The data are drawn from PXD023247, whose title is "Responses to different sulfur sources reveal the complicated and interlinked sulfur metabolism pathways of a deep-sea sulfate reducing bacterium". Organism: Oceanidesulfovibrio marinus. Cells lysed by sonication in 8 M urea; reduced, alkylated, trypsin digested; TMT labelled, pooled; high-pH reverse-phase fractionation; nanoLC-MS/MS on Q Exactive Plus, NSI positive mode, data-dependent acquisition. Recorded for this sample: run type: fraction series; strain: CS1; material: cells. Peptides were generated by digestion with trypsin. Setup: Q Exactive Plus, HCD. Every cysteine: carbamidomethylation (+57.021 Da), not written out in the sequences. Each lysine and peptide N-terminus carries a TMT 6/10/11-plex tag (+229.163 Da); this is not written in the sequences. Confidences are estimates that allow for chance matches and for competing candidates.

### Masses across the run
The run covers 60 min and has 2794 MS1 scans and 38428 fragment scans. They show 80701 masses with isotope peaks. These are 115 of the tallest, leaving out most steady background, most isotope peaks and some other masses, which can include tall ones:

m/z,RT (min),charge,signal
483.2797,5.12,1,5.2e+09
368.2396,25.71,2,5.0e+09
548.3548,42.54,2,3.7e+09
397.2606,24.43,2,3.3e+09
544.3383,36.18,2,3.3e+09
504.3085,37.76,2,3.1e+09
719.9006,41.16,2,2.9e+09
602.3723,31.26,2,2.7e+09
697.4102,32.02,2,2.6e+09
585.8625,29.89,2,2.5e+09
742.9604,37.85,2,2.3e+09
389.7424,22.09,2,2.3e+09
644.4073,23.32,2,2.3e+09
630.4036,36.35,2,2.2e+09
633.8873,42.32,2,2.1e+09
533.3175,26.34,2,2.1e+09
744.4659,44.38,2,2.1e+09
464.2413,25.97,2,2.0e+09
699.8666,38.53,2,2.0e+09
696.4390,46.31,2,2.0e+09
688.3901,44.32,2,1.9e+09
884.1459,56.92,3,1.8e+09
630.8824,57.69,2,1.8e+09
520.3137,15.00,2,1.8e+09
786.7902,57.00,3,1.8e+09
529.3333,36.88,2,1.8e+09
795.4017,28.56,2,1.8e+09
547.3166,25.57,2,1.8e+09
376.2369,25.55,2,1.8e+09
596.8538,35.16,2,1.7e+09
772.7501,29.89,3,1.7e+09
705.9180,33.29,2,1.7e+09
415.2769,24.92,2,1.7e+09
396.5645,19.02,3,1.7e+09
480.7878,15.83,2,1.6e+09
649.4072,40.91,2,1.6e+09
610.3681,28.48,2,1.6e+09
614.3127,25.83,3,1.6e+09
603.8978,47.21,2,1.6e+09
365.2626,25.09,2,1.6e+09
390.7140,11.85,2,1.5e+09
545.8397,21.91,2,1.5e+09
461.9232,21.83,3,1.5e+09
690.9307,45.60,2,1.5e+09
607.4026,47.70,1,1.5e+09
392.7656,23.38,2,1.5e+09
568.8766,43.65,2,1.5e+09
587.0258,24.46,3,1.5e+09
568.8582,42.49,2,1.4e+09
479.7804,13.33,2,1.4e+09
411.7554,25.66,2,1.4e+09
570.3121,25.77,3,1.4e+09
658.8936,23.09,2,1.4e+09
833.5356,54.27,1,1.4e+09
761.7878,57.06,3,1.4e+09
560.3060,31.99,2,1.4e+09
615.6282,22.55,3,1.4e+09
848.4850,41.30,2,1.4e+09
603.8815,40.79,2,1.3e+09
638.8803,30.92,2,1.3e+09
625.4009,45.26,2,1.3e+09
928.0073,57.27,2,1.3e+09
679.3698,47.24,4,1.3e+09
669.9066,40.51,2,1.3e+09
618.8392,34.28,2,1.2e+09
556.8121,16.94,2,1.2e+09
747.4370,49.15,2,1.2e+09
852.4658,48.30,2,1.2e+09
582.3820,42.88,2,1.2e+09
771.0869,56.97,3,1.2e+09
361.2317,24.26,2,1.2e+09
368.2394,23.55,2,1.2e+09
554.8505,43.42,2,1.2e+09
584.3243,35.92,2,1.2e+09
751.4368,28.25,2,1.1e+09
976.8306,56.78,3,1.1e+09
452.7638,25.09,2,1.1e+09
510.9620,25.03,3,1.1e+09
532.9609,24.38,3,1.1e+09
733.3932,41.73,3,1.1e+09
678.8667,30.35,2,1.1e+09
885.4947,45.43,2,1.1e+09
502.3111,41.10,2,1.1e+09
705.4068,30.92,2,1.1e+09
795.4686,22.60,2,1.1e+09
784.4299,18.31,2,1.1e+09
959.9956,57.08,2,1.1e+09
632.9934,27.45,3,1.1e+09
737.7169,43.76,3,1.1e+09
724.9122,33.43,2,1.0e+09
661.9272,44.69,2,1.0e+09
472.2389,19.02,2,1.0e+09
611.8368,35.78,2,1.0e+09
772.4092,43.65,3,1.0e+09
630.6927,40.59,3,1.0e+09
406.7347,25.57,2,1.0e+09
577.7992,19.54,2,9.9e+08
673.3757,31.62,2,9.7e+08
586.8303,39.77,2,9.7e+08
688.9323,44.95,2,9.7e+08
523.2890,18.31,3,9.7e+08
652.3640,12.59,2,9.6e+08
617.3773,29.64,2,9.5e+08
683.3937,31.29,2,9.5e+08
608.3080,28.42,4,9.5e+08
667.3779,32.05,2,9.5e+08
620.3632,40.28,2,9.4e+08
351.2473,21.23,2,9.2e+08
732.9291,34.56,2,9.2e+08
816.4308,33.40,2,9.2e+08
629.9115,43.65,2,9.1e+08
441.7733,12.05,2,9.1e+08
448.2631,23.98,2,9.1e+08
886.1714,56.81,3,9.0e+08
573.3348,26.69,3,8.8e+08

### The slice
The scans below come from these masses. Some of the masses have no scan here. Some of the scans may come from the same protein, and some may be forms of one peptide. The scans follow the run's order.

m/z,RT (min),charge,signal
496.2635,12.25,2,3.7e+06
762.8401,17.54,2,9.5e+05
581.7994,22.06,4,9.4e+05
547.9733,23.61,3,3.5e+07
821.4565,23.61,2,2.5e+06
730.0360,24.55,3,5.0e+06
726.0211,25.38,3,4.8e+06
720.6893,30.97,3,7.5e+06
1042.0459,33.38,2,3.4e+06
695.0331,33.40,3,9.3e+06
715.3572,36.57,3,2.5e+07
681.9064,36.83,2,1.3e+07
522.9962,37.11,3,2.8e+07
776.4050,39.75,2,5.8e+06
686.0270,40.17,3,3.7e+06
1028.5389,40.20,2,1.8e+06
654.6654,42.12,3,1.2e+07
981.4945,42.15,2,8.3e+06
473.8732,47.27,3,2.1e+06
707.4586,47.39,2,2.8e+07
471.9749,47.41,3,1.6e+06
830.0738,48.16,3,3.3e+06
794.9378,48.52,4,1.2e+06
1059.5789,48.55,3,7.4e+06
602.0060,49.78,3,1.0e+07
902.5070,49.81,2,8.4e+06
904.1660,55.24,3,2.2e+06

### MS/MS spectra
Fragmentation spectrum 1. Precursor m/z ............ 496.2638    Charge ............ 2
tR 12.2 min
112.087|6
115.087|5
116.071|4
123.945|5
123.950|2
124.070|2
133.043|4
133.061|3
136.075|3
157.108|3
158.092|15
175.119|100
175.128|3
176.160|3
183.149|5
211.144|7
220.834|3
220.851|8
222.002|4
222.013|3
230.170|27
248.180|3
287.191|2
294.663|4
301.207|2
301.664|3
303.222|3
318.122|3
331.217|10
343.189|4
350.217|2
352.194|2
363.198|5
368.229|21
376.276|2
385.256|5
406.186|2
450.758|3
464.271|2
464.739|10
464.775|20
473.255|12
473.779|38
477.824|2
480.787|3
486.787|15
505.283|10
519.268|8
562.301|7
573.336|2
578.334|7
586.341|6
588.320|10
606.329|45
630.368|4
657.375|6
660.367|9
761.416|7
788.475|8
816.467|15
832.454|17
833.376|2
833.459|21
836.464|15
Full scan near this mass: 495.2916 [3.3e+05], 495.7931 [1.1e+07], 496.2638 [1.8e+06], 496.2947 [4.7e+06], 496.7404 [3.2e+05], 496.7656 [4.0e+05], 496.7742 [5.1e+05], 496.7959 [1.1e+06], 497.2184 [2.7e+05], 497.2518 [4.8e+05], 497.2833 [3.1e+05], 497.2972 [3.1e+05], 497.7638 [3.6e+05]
Fragment assignments: imm R-NH3 (112.087), imm C(cam) (133.043), y1-H2O (157.108), y1-NH3 (158.092), y1 (175.119), intact tag (230.170), b1 (301.207), y2-NH3 (318.122), y3 (406.186), b3 (473.255), y4 (519.268), b4 (586.341), b5 (657.375)
ID: AGDLACR
Reliability: about even

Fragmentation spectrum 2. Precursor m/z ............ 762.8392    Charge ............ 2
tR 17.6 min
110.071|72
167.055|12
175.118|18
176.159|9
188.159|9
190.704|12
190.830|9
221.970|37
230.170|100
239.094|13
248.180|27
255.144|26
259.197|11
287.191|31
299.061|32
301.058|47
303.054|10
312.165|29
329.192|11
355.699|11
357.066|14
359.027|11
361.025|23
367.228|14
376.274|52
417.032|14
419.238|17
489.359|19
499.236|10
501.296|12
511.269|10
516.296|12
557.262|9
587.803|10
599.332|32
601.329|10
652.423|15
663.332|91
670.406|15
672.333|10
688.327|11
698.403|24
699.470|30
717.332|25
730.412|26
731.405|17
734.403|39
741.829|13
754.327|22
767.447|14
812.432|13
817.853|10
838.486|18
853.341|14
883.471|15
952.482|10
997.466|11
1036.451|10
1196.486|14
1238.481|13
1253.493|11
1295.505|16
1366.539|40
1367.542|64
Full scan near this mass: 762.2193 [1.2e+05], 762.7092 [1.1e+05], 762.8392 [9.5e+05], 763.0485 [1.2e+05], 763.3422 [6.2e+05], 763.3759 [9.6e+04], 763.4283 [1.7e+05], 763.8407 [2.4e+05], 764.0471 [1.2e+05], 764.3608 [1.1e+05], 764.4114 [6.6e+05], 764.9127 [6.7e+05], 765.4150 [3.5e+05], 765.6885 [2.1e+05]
Fragment assignments: y1 (175.118), intact tag (230.170), y2-NH3 (255.144), a1 (259.197), b1 (287.191), y3-NH3 (312.165), y3 (329.192), b4 (672.333), parent-NH3 2+ (754.327), y7 (853.341), b7 (1036.451), b8 (1196.486), y10 (1238.481), b9 (1253.493)
ID: GPCQGCFCGPR
Reliability: almost certain

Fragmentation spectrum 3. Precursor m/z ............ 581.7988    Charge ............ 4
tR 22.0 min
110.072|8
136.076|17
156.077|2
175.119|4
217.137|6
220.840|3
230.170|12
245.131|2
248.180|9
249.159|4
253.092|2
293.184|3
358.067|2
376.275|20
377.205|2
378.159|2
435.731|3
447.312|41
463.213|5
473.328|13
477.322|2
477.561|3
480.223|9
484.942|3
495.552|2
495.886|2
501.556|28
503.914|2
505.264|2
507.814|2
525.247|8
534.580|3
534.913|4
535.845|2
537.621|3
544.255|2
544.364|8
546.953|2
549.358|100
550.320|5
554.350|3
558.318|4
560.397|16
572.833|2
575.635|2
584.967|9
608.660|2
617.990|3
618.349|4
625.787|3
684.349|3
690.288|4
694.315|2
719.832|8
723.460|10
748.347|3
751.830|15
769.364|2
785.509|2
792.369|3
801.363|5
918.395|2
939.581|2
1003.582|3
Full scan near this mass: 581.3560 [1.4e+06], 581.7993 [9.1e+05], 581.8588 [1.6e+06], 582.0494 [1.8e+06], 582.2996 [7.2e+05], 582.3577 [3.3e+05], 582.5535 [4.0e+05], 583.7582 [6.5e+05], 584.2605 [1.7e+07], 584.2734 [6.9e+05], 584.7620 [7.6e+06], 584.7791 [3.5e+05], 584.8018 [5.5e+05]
Fragment assignments: imm H (110.072), imm Y (136.076), intact tag (230.170), y1 (376.275), b1 (377.205), y2 (447.312), b9 3+ (463.213), b10 3+ (501.556), b2 (505.264), b11 3+ (534.580), b11 3+ 13C (534.913), b7 2+ (544.255), y3 (560.397), b8 2+ (625.787), b4-CH4SO (684.349), b9 2+ (694.315), y4 (723.460), b4 (748.347), b10 2+ (751.830), b11 2+ (801.363)
ID: M[Oxidation]QQDTHTYHDVYLAK
Reliability: almost certain

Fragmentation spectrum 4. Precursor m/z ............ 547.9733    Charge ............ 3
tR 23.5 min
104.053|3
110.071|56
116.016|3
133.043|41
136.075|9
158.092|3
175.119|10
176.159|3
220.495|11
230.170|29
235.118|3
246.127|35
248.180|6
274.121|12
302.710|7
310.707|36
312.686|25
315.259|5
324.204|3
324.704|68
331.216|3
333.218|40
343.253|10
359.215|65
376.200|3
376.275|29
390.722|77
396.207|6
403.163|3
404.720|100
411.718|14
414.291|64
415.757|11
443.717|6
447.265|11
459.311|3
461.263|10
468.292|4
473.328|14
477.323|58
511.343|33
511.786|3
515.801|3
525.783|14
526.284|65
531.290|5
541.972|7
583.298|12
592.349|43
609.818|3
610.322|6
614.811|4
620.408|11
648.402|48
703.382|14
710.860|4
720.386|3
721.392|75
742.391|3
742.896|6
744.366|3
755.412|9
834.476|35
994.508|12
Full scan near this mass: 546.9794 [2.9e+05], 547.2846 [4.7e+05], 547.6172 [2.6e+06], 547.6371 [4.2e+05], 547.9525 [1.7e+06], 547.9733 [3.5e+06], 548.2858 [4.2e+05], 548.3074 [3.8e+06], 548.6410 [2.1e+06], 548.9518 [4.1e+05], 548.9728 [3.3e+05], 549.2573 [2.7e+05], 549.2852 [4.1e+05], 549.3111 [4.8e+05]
Fragment assignments: imm H (110.071), imm C(cam) (133.043), intact tag (230.170), int(PH) (235.118), int(CI-CO) (246.127), int(CI) (274.121), a1 (315.259), b4 2+ (324.704), b1 (343.253), y1 (376.275), int(CIE) (403.163), b5 2+ (404.720), b2 (414.291), y2-H2O (459.311), b6 2+ (461.263), y2 (477.323), b3 (511.343), b7 2+ (525.783), parent-H2O 3+ (541.972), b8 2+ (583.298), y3 (592.349), y8 2+ (614.811), a4 (620.408), b4 (648.402), y4-H2O (703.382), y4 (721.392), y5 (834.476), y6 (994.508)
ID: LAPHCIEDTK
Reliability: almost certain

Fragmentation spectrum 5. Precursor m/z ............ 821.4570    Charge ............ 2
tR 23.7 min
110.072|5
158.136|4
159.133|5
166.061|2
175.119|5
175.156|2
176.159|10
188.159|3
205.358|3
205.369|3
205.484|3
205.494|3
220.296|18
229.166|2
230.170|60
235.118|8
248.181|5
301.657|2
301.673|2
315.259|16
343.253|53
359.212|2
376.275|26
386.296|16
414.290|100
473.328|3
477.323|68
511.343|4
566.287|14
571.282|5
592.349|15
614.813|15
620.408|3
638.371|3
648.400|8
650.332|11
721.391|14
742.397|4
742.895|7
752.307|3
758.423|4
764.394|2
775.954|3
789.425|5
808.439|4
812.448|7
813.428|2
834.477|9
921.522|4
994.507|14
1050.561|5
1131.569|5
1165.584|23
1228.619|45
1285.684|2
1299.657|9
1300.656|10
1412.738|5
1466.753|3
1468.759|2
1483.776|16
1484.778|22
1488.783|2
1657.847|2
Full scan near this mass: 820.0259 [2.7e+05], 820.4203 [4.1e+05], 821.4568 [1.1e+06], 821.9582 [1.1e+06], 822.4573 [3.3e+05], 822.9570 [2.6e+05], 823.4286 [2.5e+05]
Same neutral mass as scan 4, at another charge and at about the same time. Recurring here: that scan's b4, y1, y2, y3, y4, y5, y6 and y8 2+.
Fragment assignments: imm H (110.072), intact tag (230.170), int(PH) (235.118), a1 (315.259), b1 (343.253), y1 (376.275), a2 (386.296), b2 (414.290), y2 (477.323), b3 (511.343), y7 2+ (566.287), y3 (592.349), y8 2+ (614.813), a4 (620.408), b4 (648.400), y9 2+ (650.332), y4 (721.391), int(PHCIED) (752.307), b5 (808.439), parent-H2O 2+ (812.448), y5 (834.477), b6 (921.522), y6 (994.507), b7 (1050.561), y7 (1131.569), b8 (1165.584), y8 (1228.619), y9 (1299.657), y9 13C (1300.656)
ID: LAPHCIEDTK
Reliability: almost certain

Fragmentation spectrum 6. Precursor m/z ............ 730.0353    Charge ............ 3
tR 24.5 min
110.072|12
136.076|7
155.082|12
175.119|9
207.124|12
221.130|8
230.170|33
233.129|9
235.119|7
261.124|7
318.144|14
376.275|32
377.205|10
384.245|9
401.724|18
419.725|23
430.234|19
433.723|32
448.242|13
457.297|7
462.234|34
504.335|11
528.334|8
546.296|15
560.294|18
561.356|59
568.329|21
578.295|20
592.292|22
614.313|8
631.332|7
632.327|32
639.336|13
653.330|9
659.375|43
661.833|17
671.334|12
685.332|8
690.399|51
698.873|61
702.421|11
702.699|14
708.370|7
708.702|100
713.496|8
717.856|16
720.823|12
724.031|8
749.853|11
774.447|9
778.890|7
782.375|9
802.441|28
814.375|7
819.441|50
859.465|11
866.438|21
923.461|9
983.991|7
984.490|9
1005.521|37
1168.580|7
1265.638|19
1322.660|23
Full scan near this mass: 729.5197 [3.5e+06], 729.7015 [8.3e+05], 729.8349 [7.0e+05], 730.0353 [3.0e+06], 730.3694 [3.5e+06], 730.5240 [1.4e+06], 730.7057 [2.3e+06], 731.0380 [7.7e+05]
Fragment assignments: imm H (110.072), imm Y (136.076), int(GP) (155.082), int(PH-CO) (207.124), intact tag (230.170), int(PY-CO) (233.129), int(PH) (235.119), int(PY) (261.124), int(GPY) (318.144), y1 (376.275), b1 (377.205), b2-CH4SO (384.245), b2-H2O (430.234), b6 2+ (433.723), b2 (448.242), b7 2+ (462.234), y2 (504.335), y3 (561.356), b4-CH4SO (568.329), b9 2+ (592.292), b4-H2O (614.313), b4 (632.327), y9 2+ (661.833), b10 2+ (685.332), y4 (690.399), parent-CH4SO 3+ (708.702), parent-H2O 3+ (724.031), b11 2+ (749.853), y11 2+ (778.890), b6-CH4SO (802.441), b12 2+ (814.375), y5 (819.441), b7-CH4SO (859.465), b6 (866.438), b7 (923.461), y6 (1005.521), y7 (1168.580), y8 (1265.638), y9 (1322.660)
ID: M[Oxidation]APSPHGPYWEEGQK
Reliability: almost certain

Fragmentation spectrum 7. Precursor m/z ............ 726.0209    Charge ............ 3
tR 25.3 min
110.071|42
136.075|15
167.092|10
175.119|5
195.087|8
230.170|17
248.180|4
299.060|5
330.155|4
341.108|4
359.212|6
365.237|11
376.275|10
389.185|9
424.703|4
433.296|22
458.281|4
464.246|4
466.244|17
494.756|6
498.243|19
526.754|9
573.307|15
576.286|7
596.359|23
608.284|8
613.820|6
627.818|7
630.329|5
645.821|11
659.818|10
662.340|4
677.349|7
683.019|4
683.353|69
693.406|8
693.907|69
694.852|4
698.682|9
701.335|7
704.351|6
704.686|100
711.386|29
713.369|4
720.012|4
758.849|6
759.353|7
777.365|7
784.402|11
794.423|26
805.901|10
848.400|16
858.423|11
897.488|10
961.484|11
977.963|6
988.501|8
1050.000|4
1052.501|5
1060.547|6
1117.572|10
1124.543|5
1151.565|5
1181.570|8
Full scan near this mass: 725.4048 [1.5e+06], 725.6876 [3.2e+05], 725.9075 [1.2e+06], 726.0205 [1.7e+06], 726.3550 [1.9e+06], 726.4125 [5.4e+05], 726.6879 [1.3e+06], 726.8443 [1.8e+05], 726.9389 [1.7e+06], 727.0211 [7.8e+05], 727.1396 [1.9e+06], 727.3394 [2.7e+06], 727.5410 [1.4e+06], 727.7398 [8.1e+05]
Fragment assignments: imm H (110.071), imm Y (136.075), intact tag (230.170), b1 (359.212), y1 (376.275), int(GM[Oxidation]AI) (389.185), y2 (433.296), b2 (458.281), y6-CH4SO 2+ (466.244), y7-CH4SO 2+ (494.756), y6 2+ (498.243), y7 2+ (526.754), b3 (573.307), y8-CH4SO 2+ (576.286), y3 (596.359), y8 2+ (608.284), b4 (630.329), b10 2+ (659.818), parent-CH4SO 3+ (704.686), y4 (711.386), b5-CH4SO (713.369), parent-H2O 3+ (720.012), b5-H2O (759.353), b5 (777.365), b6-CH4SO (784.402), y5-CH4SO (794.423), b6 (848.400), y5 (858.423), b7-CH4SO (897.488), b7 (961.484), y7-CH4SO (988.501), y7 (1052.501), b8-CH4SO (1060.547), b9-CH4SO (1117.572), b8 (1124.543), y8-CH4SO (1151.565), b9 (1181.570)
ID: EVDGM[Oxidation]AIYGHM[Oxidation]DYGK
Reliability: almost certain

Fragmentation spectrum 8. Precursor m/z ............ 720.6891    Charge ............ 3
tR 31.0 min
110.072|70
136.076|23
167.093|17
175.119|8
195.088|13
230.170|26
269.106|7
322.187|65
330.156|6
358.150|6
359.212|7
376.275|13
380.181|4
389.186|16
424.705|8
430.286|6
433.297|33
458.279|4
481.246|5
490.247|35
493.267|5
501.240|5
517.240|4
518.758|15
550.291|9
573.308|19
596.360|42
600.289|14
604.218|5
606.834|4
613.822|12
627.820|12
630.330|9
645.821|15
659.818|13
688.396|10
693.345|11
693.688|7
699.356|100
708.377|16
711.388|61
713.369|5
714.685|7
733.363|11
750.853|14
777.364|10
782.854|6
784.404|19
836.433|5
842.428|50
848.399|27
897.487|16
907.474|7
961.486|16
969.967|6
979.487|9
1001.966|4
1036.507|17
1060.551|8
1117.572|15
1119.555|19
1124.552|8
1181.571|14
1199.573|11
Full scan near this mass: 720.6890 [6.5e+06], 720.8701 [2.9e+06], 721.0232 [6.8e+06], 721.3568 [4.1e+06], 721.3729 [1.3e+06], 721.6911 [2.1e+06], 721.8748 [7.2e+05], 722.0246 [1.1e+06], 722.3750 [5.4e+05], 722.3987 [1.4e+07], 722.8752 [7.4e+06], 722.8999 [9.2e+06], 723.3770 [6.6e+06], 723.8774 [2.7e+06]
Against scan 7, this peptide measures about 16.00 Da lighter. The peaks in common include scan 7's b7, b8, b9, b10 2+, y1, y2, y3 and y4. Shifted by that mass, divided by the ion's charge: that scan's y5 to 842.428, y6 2+ to 490.247, y7 to 1036.507, y7 2+ to 518.758, y8 2+ to 600.289.
Fragment assignments: imm H (110.072), imm Y (136.076), int(GH-CO) (167.093), int(GH) (195.088), intact tag (230.170), int(HM) (269.106), int(YGH) (358.150), b1 (359.212), y1 (376.275), int(GM[Oxidation]AI) (389.186), a2 (430.286), y2 (433.297), b2 (458.279), y6-H2O 2+ (481.246), y6 2+ (490.247), y7 2+ (518.758), b3 (573.308), y3 (596.360), y8 2+ (600.289), b4 (630.330), b10 2+ (659.818), parent-CH4SO 3+ (699.356), y4 (711.388), b5-CH4SO (713.369), parent-H2O 3+ (714.685), b5 (777.364), b12 2+ (782.854), b6-CH4SO (784.404), y5 (842.428), b6 (848.399), b7-CH4SO (897.487), b7 (961.486), y6 (979.487), y7 (1036.507), b8-CH4SO (1060.551), b9-CH4SO (1117.572), b8 (1124.552), b9 (1181.571), y8 (1199.573)
ID: EVDGM[Oxidation]AIYGHMDYGK
Reliability: almost certain
Probable co-eluting peptide: SLYDQAPDFR, charge 2, m/z 720.87; its peaks: y1 (175.119), y2 (322.187), b4 (708.377), y6 (733.363), b5 (836.433), b6 (907.474), b8 (1119.555)

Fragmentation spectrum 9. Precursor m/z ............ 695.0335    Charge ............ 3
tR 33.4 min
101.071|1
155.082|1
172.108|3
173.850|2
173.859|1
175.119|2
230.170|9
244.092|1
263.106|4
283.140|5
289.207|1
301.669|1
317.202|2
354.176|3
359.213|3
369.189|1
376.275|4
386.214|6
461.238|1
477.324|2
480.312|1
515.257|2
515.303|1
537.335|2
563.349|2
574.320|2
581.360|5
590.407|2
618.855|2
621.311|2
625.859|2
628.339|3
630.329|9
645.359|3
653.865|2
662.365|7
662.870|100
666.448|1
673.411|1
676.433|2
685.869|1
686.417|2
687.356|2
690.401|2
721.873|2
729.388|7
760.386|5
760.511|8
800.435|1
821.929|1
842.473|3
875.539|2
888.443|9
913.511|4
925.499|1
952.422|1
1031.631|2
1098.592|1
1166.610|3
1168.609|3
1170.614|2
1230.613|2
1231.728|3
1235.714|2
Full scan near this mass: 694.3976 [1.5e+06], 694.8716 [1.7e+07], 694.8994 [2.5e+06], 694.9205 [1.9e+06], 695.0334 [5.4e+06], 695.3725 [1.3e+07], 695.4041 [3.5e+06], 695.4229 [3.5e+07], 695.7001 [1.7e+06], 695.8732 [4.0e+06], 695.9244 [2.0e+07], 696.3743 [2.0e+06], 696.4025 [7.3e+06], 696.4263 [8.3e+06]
Fragment assignments: imm Q (101.071), y1 (175.119), intact tag (230.170), int(QPG) (283.140), int(PGQA) (354.176), y4-NH3 (369.189), y4 (386.214), b2 (461.238), y5 (515.257), b3 (574.320), y6 (628.339), b4 (645.359), y7 (729.388), b5 (760.386), y8 (842.473), b6 (888.443), y9 (913.511), y11 (1098.592)
ID: ACLADQPGQAITIEPGGR
Reliability: almost certain
Probable co-eluting peptide: EGVDGIITK, charge 2, m/z 695.42; its peaks: y1 (376.275), y2 (477.324), b3 (515.303), y3 (590.407), b4 (630.329), y5 (760.511), b6 (800.435), y6 (875.539), y8 (1031.631)

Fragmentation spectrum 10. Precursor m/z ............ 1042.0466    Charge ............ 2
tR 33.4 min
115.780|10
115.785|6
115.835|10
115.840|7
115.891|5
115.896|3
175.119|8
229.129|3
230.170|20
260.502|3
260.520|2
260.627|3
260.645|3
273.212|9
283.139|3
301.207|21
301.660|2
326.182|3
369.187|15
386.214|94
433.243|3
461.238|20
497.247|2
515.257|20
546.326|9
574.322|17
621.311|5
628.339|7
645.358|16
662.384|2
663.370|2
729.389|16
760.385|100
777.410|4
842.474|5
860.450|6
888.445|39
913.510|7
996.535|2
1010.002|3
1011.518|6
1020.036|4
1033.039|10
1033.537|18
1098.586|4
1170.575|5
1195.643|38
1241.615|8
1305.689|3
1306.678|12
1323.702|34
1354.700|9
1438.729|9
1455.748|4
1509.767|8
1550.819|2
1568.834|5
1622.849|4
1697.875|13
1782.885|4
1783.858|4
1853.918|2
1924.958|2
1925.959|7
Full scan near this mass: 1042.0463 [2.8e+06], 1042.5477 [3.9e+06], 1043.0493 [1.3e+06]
The same neutral mass as scan 9, at another charge and at about the same time. Recurring here: that scan's y1, y4, y5, y6, y7, y8, y9 and y11.
Fragment assignments: y1 (175.119), intact tag (230.170), a1 (273.212), int(QPG) (283.139), b1 (301.207), y4-NH3 (369.187), y4 (386.214), a2 (433.243), b2 (461.238), y5-H2O (497.247), y5 (515.257), a3 (546.326), b3 (574.322), y6 (628.339), b4 (645.358), y7 (729.389), b5 (760.385), y8 (842.474), a6 (860.450), b6 (888.445), y9 (913.510), parent-H2O 2+ (1033.039), parent-NH3 2+ (1033.537), y11 (1098.586), b9 (1170.575), y12 (1195.643), b10 (1241.615), y13-H2O (1305.689), y13-NH3 (1306.678), y13 (1323.702), b11 (1354.700), y14 (1438.729), b12 (1455.748), y15 (1509.767), b13-H2O (1550.819), b13 (1568.834), y16 (1622.849), b14 (1697.875), y17 (1782.885)
ID: ACLADQPGQAITIEPGGR
Reliability: almost certain

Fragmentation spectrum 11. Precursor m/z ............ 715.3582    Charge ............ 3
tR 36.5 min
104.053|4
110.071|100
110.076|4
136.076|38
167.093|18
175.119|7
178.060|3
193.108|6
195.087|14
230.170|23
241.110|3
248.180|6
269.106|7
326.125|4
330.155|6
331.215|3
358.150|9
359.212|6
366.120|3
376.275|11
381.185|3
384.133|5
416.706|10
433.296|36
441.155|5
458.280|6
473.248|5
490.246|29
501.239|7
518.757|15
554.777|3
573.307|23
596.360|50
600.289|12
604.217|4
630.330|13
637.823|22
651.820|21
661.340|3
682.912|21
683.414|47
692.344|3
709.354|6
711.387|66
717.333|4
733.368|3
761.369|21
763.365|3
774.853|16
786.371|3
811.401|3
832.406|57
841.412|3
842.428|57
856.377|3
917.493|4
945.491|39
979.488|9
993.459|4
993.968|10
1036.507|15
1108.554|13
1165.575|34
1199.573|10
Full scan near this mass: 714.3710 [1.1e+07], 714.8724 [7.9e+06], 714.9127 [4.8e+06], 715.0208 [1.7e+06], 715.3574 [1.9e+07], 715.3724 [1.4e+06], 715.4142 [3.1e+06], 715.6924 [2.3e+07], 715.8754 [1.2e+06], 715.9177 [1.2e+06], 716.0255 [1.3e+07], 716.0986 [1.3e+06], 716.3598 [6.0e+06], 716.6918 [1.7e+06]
Relative to scan 8, this peptide measures about 15.99 Da lighter. The peaks in common include that scan's y4, y5, y6, y6 2+, y7, y7 2+, y8 and y8 2+. Shifted by that mass: scan 8's b5 to 761.369, b6 to 832.406, b7 to 945.491, b8 to 1108.554, b9 to 1165.575.
Fragment assignments: imm M (104.053), imm H (110.071), imm Y (136.076), int(GH-CO) (167.093), int(GH) (195.087), intact tag (230.170), int(HM-CO) (241.110), int(HM) (269.106), int(GHM) (326.125), a1 (331.215), int(YGH) (358.150), b1 (359.212), y1 (376.275), int(HMD) (384.133), y2 (433.296), int(GHMD) (441.155), b2 (458.280), y6 2+ (490.246), y7 2+ (518.757), b3 (573.307), y3 (596.360), y8 2+ (600.289), b4 (630.330), b10 2+ (651.820), y10 2+ (692.344), parent-H2O 3+ (709.354), y4 (711.387), b11 2+ (717.333), b5 (761.369), b12 2+ (774.853), b6 (832.406), y5 (842.428), b13 2+ (856.377), a7 (917.493), b7 (945.491), y6 (979.488), y7 (1036.507), b8 (1108.554), b9 (1165.575), y8 (1199.573)
ID: EVDGMAIYGHMDYGK
Reliability: almost certain

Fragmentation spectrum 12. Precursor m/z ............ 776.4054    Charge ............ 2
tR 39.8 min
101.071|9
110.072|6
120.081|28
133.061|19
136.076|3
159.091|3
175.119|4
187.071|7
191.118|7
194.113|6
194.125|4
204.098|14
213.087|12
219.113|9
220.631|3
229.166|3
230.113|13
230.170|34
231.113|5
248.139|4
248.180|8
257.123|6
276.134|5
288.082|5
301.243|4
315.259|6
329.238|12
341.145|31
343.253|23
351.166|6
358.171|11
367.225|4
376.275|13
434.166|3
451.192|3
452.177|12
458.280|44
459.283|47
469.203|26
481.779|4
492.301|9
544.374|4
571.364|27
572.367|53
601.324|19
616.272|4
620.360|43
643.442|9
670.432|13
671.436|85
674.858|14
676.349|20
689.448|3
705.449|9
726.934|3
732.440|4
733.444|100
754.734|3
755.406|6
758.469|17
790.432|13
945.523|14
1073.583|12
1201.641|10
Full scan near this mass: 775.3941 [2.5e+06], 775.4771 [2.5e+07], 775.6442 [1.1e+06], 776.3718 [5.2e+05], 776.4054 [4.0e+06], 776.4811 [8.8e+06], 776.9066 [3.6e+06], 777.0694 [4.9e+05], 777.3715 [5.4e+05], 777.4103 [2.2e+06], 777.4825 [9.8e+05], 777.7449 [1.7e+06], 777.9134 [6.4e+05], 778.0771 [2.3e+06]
Fragment assignments: imm Q (101.071), imm F (120.081), y1 (133.061), imm Y (136.076), y2-NH3 (187.071), y2 (204.098), intact tag (230.170), a1 (301.243), b1 (329.238), int(PDQ) (341.145), y3 (351.166), int(PDQQ) (469.203), b2 (492.301), int(PDQQF) (616.272), b3 (620.360), a4 (705.449), b4 (733.444), b6 (945.523), b7 (1073.583), b8 (1201.641)
ID: VYQLPDQQFAN
Reliability: almost certain

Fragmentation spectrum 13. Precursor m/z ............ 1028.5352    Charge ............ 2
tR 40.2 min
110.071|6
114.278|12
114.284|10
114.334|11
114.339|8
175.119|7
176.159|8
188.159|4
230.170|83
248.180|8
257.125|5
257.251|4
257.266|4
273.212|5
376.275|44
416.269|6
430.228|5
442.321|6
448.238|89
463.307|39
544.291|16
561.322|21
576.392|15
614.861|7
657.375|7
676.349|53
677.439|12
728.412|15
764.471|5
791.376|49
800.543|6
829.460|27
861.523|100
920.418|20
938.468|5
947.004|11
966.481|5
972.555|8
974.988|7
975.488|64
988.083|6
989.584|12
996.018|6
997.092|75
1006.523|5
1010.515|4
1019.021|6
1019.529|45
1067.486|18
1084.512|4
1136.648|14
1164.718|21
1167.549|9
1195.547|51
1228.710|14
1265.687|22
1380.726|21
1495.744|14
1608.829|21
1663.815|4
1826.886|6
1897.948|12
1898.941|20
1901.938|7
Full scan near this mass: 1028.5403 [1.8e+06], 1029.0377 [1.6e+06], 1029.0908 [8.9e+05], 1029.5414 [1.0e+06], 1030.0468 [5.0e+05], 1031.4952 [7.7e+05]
Fragment assignments: intact tag (230.170), y1 (376.275), b1 (448.238), y2 (463.307), b2 (561.322), y3 (576.392), b3 (676.349), y4 (677.439), y5 (764.471), b4 (791.376), y6 (861.523), b5 (920.418), y7-NH3 (972.555), y7 (989.584), parent-H2O 2+ (1019.529), b6 (1067.486), y8 (1136.648), a7 (1167.549), b7 (1195.547), y9 (1265.687), y10 (1380.726), y11 (1495.744), y12 (1608.829)
ID: W[Dioxidation]IDDEFQPSTLSK
Reliability: highly likely

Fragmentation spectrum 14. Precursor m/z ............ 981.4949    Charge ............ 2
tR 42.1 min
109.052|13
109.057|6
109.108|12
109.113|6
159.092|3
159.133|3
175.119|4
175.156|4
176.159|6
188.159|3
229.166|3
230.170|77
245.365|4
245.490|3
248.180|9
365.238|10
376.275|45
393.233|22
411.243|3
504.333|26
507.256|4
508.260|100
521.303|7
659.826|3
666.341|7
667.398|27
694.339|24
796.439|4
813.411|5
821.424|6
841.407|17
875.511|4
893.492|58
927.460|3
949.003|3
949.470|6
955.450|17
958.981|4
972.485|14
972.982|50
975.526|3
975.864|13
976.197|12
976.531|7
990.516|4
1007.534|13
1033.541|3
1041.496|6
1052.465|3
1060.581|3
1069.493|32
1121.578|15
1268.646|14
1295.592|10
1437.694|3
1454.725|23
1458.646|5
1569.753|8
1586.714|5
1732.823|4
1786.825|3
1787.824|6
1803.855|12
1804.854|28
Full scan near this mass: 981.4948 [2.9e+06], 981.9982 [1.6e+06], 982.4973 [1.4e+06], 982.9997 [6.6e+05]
Fragment assignments: imm W (159.092), intact tag (230.170), a1 (365.238), y1 (376.275), b1 (393.233), y2 (504.333), b2 (508.260), a3 (666.341), y3 (667.398), b3 (694.339), y4 (796.439), a4 (813.411), b4 (841.407), y5 (893.492), a5 (927.460), b5 (955.450), parent-H2O 2+ (972.485), parent-NH3 2+ (972.982), y6-NH3 (990.516), y6 (1007.534), a6 (1041.496), b6-NH3 (1052.465), b6 (1069.493), y7 (1121.578), y8 (1268.646), b8 (1295.592), y9-NH3 (1437.694), y9 (1454.725), b9 (1458.646), y10 (1569.753), b10 (1586.714)
ID: YDWFNNPEYQK
Reliability: almost certain

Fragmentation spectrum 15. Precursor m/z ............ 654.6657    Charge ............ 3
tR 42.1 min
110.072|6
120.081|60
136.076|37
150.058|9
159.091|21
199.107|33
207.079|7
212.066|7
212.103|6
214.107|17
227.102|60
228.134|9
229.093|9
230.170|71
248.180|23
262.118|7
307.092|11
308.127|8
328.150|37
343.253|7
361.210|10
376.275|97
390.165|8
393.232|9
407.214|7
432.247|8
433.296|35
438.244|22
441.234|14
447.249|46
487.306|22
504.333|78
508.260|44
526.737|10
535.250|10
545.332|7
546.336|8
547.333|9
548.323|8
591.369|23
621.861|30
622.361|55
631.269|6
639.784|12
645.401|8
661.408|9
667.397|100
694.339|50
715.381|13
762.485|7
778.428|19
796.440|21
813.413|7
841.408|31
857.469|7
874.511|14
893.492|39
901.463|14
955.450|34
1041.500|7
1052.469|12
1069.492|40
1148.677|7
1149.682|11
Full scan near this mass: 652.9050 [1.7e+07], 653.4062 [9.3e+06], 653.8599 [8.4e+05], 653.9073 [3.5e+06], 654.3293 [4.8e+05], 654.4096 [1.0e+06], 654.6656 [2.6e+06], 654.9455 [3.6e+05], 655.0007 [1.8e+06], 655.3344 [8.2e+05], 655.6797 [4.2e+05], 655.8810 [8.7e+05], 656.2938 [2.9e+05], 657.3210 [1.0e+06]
Same neutral mass as scan 14, at another charge and at about the same time. Shared peaks include scan 14's b4, b5, b6, y1, y2, y3, y4 and y5.
Fragment assignments: imm F (120.081), imm Y (136.076), imm W (159.091), int(PE-CO) (199.107), int(NP) (212.103), int(PE) (227.102), int(NN) (229.093), intact tag (230.170), int(FN) (262.118), y1 (376.275), int(PEY) (390.165), b1 (393.232), y5-H2O 2+ (438.244), y5 2+ (447.249), y2-NH3 (487.306), y2 (504.333), b2 (508.260), y3 (667.397), b3 (694.339), y4-H2O (778.428), y4 (796.440), a4 (813.413), b4 (841.408), y5 (893.492), b5 (955.450), a6 (1041.500), b6-NH3 (1052.469), b6 (1069.492)
ID: YDWFNNPEYQK
Reliability: almost certain

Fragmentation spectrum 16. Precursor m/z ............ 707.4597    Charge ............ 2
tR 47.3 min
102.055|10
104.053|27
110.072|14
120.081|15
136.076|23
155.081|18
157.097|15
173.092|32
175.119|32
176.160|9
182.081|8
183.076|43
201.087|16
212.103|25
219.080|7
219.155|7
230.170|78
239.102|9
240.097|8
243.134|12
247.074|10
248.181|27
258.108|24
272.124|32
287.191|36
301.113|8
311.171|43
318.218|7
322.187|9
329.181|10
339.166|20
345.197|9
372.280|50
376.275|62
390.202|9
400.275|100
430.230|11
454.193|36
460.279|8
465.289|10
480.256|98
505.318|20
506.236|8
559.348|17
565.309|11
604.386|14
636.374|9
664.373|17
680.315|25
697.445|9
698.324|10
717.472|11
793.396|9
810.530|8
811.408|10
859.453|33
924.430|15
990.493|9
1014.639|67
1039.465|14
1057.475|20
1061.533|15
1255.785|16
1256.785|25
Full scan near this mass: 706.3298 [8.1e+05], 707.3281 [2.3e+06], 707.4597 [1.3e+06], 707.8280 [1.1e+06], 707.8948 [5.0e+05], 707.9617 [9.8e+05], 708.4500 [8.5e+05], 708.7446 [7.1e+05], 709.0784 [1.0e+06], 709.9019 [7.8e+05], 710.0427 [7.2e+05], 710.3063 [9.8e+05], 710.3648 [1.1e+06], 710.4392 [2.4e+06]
Fragment assignments: imm E (102.055), intact tag (230.170), b1 (287.191), a2 (372.280), y1 (376.275), b2 (400.275), y2 (505.318), y3 (604.386), b5 (697.445), y4 (717.472), b6 (810.530), y7 (1014.639)
ID: GIPSLLVEK
Reliability: almost certain

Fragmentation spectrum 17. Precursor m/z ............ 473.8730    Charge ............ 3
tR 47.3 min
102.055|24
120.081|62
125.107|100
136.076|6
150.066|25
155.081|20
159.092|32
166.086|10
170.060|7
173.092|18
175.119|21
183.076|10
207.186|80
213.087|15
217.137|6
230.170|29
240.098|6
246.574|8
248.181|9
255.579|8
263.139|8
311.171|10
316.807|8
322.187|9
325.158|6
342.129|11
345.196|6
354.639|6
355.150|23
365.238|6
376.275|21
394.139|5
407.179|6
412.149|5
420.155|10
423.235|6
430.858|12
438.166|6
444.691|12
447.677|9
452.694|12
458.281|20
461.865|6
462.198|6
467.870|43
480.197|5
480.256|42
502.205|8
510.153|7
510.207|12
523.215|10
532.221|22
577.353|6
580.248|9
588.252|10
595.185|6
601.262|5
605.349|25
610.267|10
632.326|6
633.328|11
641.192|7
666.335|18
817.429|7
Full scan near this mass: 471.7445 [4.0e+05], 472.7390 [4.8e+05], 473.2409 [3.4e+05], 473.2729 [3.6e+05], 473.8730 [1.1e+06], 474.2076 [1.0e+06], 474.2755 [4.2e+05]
Fragment assignments: -
ID: no confident match

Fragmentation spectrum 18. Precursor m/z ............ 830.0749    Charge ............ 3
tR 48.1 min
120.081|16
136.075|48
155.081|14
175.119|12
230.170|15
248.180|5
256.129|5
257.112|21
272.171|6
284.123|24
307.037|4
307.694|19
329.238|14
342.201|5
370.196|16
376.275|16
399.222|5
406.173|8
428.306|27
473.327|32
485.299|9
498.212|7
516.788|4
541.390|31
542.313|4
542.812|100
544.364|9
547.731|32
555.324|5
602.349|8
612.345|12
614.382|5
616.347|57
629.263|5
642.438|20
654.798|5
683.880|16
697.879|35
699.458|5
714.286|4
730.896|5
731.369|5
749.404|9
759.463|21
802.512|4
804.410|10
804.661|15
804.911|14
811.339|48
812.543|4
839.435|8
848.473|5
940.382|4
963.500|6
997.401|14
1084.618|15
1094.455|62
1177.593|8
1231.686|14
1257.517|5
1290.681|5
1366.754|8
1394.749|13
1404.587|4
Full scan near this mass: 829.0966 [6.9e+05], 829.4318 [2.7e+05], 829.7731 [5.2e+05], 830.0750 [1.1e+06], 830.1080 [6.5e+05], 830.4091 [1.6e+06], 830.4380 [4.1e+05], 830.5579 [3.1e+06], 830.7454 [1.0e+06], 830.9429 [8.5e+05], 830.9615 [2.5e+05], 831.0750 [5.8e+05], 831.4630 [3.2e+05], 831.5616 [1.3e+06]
Fragment assignments: imm F (120.081), imm Y (136.075), int(PG) (155.081), y1 (175.119), intact tag (230.170), int(PGE) (284.123), b3 2+ (307.694), int(LDI) (342.201), y6 2+ (406.173), b6 2+ (485.299), y3 (498.212), b7 2+ (542.812), y9 2+ (547.731), b3 (614.382), b8 2+ (616.347), y10 2+ (629.263), b9 2+ (697.879), y5 (714.286), y6 (811.339), b12 2+ (839.435), y7 (940.382), y8 (997.401), b7 (1084.618), y9 (1094.455), b8 (1231.686), y10 (1257.517), a9 (1366.754), b9 (1394.749), y11 (1404.587)
ID: RLDILEDFYPGEPSEYCR
Reliability: almost certain

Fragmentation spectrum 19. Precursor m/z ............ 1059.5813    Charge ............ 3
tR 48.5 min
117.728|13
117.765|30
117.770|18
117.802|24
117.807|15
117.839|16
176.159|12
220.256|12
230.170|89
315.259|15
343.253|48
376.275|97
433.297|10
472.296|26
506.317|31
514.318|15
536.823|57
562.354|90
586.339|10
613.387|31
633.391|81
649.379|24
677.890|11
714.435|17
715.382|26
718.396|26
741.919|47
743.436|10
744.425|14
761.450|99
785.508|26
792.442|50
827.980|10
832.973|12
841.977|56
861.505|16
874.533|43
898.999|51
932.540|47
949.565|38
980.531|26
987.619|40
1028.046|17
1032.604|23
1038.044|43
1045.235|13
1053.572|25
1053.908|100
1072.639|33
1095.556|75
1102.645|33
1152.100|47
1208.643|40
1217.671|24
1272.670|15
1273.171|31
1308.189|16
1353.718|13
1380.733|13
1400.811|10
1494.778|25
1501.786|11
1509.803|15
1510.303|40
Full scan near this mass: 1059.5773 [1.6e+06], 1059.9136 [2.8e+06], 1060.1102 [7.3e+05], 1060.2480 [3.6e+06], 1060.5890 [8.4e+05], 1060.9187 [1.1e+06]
Fragment assignments: intact tag (230.170), a1 (315.259), b1 (343.253), y1 (376.275), b2 (472.296), b5 2+ (536.823), y2 (562.354), b3 (586.339), y3 (633.391), b7 2+ (649.379), b8 2+ (677.890), b4 (715.382), b9 2+ (741.919), y4-H2O (743.436), y4-NH3 (744.425), y4 (761.450), b10 2+ (792.442), b11-H2O 2+ (832.973), b11 2+ (841.977), y5 (874.533), b12 2+ (898.999), b13 2+ (980.531), y6 (987.619), b14 2+ (1038.044), parent-H2O 3+ (1053.572), parent-NH3 3+ (1053.908), b5 (1072.639), b15 2+ (1095.556), y7 (1102.645), b16 2+ (1152.100), b17 2+ (1208.643), y8 (1217.671), b18 2+ (1272.670), b18 2+ 13C (1273.171), b19 2+ (1308.189), y9 (1380.733), y10 (1494.778)
ID: LENEKPQGQTVNYDDLIQAWK
Reliability: almost certain

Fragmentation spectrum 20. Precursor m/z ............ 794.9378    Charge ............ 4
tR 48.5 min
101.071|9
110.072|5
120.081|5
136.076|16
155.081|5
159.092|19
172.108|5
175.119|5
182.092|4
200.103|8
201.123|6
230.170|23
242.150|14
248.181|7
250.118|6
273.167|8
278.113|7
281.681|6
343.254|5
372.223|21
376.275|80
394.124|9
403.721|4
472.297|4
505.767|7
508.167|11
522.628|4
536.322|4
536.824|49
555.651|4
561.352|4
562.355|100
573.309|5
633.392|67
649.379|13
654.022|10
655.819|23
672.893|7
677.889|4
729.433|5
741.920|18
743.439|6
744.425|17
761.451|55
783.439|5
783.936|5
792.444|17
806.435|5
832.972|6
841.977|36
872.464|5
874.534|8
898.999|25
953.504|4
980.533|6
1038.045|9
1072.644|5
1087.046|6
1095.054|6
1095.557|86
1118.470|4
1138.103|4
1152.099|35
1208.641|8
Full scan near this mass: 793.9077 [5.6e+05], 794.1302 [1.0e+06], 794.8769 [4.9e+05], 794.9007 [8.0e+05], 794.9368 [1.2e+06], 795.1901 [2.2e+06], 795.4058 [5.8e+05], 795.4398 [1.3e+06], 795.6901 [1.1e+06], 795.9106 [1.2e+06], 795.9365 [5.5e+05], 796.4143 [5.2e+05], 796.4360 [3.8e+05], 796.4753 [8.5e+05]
The same neutral mass as scan 19, at another charge and at about the same time. The peaks in common include that scan's b15 2+, b16 2+, b17 2+, y1, y2, y3, y4 and y5.
Fragment assignments: imm Q (101.071), imm Y (136.076), imm W (159.092), int(QA-CO) (172.108), int(QA) (200.103), int(TV) (201.123), intact tag (230.170), int(IQ) (242.150), int(NY-CO) (250.118), y2-NH3 2+ (273.167), int(NY) (278.113), y2 2+ (281.681), b1 (343.254), y1 (376.275), int(YDD) (394.124), b2 (472.297), int(NYDD) (508.167), b5 2+ (536.824), y2 (562.355), y3 (633.392), b7 2+ (649.379), b8 2+ (677.889), b9 2+ (741.920), y4-H2O (743.439), y4-NH3 (744.425), y4 (761.451), b10-H2O 2+ (783.439), b10-NH3 2+ (783.936), b10 2+ (792.444), b11-H2O 2+ (832.972), b11 2+ (841.977), y5 (874.534), b12 2+ (898.999), b13 2+ (980.533), b14 2+ (1038.045), b5 (1072.644), b15-NH3 2+ (1087.046), b15 2+ (1095.557), b16 2+ (1152.099), b17 2+ (1208.641)
ID: LENEKPQGQTVNYDDLIQAWK
Reliability: almost certain

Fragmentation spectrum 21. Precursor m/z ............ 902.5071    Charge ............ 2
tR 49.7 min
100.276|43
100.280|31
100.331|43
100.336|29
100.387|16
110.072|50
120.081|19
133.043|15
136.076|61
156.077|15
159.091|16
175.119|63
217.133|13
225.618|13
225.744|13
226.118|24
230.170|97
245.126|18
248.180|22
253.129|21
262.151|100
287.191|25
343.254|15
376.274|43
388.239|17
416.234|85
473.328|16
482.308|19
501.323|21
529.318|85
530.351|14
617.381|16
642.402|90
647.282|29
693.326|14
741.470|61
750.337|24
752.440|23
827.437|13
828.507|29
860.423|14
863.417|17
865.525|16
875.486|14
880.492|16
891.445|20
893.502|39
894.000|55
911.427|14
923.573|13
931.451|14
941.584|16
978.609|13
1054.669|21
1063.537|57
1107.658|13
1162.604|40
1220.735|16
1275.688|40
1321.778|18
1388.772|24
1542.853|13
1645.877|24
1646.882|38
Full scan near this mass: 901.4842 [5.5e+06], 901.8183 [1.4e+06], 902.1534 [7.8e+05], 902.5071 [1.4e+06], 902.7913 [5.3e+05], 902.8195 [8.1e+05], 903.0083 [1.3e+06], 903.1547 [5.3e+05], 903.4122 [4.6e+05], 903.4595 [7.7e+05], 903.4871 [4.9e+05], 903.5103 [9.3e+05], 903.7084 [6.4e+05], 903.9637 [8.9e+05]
Fragment assignments: y1 (175.119), intact tag (230.170), y2-NH3 (245.126), y2 (262.151), b1 (287.191), a2 (388.239), b2 (416.234), a3 (501.323), b3 (529.318), b4 (642.402), b5 (741.470), y7 (750.337), b6 (828.507), y8 (863.417), parent-H2O 2+ (893.502), parent-H2O 2+ 13C (894.000), b7-H2O (923.573), b7 (941.584), b8 (1054.669), y10 (1063.537), y11 (1162.604), y12 (1275.688), y13 (1388.772), b13 (1542.853)
ID: GEIIVSLLNTSGESR
Reliability: almost certain

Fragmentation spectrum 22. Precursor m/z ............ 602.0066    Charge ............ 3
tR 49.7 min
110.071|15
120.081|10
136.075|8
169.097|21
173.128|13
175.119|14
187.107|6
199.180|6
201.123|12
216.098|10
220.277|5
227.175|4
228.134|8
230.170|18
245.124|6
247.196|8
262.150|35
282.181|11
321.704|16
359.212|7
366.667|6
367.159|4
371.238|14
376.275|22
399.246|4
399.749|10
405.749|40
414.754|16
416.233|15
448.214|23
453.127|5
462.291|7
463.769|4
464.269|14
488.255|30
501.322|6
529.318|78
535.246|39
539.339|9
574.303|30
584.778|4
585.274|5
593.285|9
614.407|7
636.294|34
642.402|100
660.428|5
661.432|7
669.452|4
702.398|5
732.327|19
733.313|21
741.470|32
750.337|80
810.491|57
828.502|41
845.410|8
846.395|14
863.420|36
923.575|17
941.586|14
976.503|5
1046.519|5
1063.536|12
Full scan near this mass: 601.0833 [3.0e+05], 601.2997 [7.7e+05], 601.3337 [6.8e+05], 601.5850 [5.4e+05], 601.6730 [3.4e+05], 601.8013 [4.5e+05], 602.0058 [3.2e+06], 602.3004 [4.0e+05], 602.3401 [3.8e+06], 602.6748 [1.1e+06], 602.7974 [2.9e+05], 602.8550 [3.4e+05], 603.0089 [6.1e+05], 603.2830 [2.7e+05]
Same neutral mass as scan 21, at another charge and at about the same time. The peaks in common include scan 21's b5, b6, b7, y1, y2, y7, y8 and y10.
Fragment assignments: int(VS-H2O) (169.097), int(SL-CO) (173.128), y1 (175.119), int(VS) (187.107), int(II-CO) (199.180), int(SL) (201.123), y4-NH3 2+ (216.098), int(II) (227.175), int(LN) (228.134), intact tag (230.170), y2-NH3 (245.124), y2 (262.150), y7-H2O 2+ (366.667), y7-NH3 2+ (367.159), b2 (416.233), y4 (448.214), a3 (501.322), b3 (529.318), y5 (535.246), a4 (614.407), y6 (636.294), b4 (642.402), y7-H2O (732.327), y7-NH3 (733.313), b5 (741.470), y7 (750.337), b6-H2O (810.491), b6 (828.502), y8-H2O (845.410), y8-NH3 (846.395), y8 (863.420), b7-H2O (923.575), b7 (941.586), y9 (976.503), y10-NH3 (1046.519), y10 (1063.536)
ID: GEIIVSLLNTSGESR
Reliability: almost certain

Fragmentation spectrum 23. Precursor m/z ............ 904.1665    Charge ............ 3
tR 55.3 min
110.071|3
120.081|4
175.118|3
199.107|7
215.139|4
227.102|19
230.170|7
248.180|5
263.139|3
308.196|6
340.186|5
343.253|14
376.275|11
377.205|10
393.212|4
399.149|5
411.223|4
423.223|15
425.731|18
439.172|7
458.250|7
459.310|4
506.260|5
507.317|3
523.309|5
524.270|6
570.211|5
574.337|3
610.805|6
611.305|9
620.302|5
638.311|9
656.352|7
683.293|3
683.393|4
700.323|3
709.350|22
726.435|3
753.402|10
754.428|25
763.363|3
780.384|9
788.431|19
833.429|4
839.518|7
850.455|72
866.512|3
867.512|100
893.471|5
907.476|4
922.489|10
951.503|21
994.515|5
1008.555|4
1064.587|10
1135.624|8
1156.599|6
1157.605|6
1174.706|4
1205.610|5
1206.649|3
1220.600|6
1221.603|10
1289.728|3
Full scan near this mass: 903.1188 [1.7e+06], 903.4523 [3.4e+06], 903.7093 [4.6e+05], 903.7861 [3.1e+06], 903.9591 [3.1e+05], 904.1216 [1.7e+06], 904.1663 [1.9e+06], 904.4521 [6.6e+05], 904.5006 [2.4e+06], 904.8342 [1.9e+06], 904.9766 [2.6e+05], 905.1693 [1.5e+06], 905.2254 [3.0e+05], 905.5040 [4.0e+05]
Fragment assignments: y1 (175.118), int(TP) (199.107), int(LT) (215.139), int(PE) (227.102), intact tag (230.170), int(LPP) (308.196), b1 (343.253), y6 2+ (377.205), int(TPPP) (393.212), int(PPLD) (423.223), y7 2+ (425.731), y3 (458.250), int(PPLDT) (524.270), int(PPLDTN) (638.311), y5 (656.352), b4 (683.393), a5 (726.435), y6 (753.402), b5 (754.428), y7-NH3 (833.429), a6 (839.518), y7 (850.455), b6 (867.512), y17 2+ (922.489), y8 (951.503), y9 (1064.587), y10 (1135.624), b9 (1174.706), b10 (1289.728)
ID: LPENALPPLDTNAALTPPPTPWR
Reliability: almost certain

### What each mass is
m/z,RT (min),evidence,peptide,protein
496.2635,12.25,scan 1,AGDLACR (uncertain),"glpA, if the peptide is right"
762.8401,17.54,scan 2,GPCQGCFCGPR,glpA
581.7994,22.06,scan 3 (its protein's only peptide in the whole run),M[Oxidation]QQDTHTYHDVYLAK,HDOD domain-containing protein (A0ABX6NJA6) (rests on one peptide)
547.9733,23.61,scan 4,LAPHCIEDTK,glpA
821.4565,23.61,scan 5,LAPHCIEDTK,glpA
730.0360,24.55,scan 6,M[Oxidation]APSPHGPYWEEGQK,Carbohydrate ABC transporter substrate-binding protein (A0A6P1ZCR0)
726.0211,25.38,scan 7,EVDGM[Oxidation]AIYGHM[Oxidation]DYGK,Carbohydrate ABC transporter substrate-binding protein (A0A6P1ZCR0)
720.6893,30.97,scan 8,EVDGM[Oxidation]AIYGHMDYGK,Carbohydrate ABC transporter substrate-binding protein (A0A6P1ZCR0)
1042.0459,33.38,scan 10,ACLADQPGQAITIEPGGR,dUTP diphosphatase (A0ABX6NDZ0)
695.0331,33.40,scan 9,ACLADQPGQAITIEPGGR,dUTP diphosphatase (A0ABX6NDZ0)
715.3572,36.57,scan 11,EVDGMAIYGHMDYGK,Carbohydrate ABC transporter substrate-binding protein (A0A6P1ZCR0)
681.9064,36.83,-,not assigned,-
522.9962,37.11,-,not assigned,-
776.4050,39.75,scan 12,VYQLPDQQFAN,Carbohydrate ABC transporter substrate-binding protein (A0A6P1ZCR0)
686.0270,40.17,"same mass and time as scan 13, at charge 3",W[Dioxidation]IDDEFQPSTLSK,Carbohydrate ABC transporter substrate-binding protein (A0A6P1ZCR0)
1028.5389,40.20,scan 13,W[Dioxidation]IDDEFQPSTLSK,Carbohydrate ABC transporter substrate-binding protein (A0A6P1ZCR0)
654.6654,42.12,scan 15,YDWFNNPEYQK,Carbohydrate ABC transporter substrate-binding protein (A0A6P1ZCR0)
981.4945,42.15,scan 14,YDWFNNPEYQK,Carbohydrate ABC transporter substrate-binding protein (A0A6P1ZCR0)
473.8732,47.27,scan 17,not assigned,-
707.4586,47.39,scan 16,GIPSLLVEK,glpA
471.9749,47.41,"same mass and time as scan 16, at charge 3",GIPSLLVEK,glpA
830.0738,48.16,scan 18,RLDILEDFYPGEPSEYCR,Gamma-glutamylcyclotransferase (A0ABX6NCC8)
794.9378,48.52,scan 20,LENEKPQGQTVNYDDLIQAWK,Carbohydrate ABC transporter substrate-binding protein (A0A6P1ZCR0)
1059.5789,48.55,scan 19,LENEKPQGQTVNYDDLIQAWK,Carbohydrate ABC transporter substrate-binding protein (A0A6P1ZCR0)
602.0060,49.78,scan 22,GEIIVSLLNTSGESR,dUTP diphosphatase (A0ABX6NDZ0)
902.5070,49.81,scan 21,GEIIVSLLNTSGESR,dUTP diphosphatase (A0ABX6NDZ0)
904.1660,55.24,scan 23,LPENALPPLDTNAALTPPPTPWR,Gamma-glutamylcyclotransferase (A0ABX6NCC8)

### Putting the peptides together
- Scans 2, 4, 5 and 16: 3 peptides of Glycerol-3-phosphate dehydrogenase (glpA, A0ABX6NLC3). These scans cover residues 28-36, 78-87 and 457-467 of its 527 residues. Scan 1 may belong here too.
- Scans 6, 7, 8, 11, 12, 13, 14, 15, 19 and 20: 6 peptides of Carbohydrate ABC transporter substrate-binding protein (DQK91_16830, A0A6P1ZCR0). These scans cover residues 38-50, 182-192, 198-208, 240-254, 380-394 and 555-575 of its 580 residues.
- Scans 9, 10, 21 and 22: 2 peptides of dUTP diphosphatase (E8L03_06200, A0ABX6NDZ0). These scans cover residues 45-62 and 109-123 of its 165 residues.
- Scans 18 and 23: 2 peptides of Gamma-glutamylcyclotransferase (E8L03_04625, A0ABX6NCC8). These scans cover residues 77-99 and 117-134 of its 167 residues.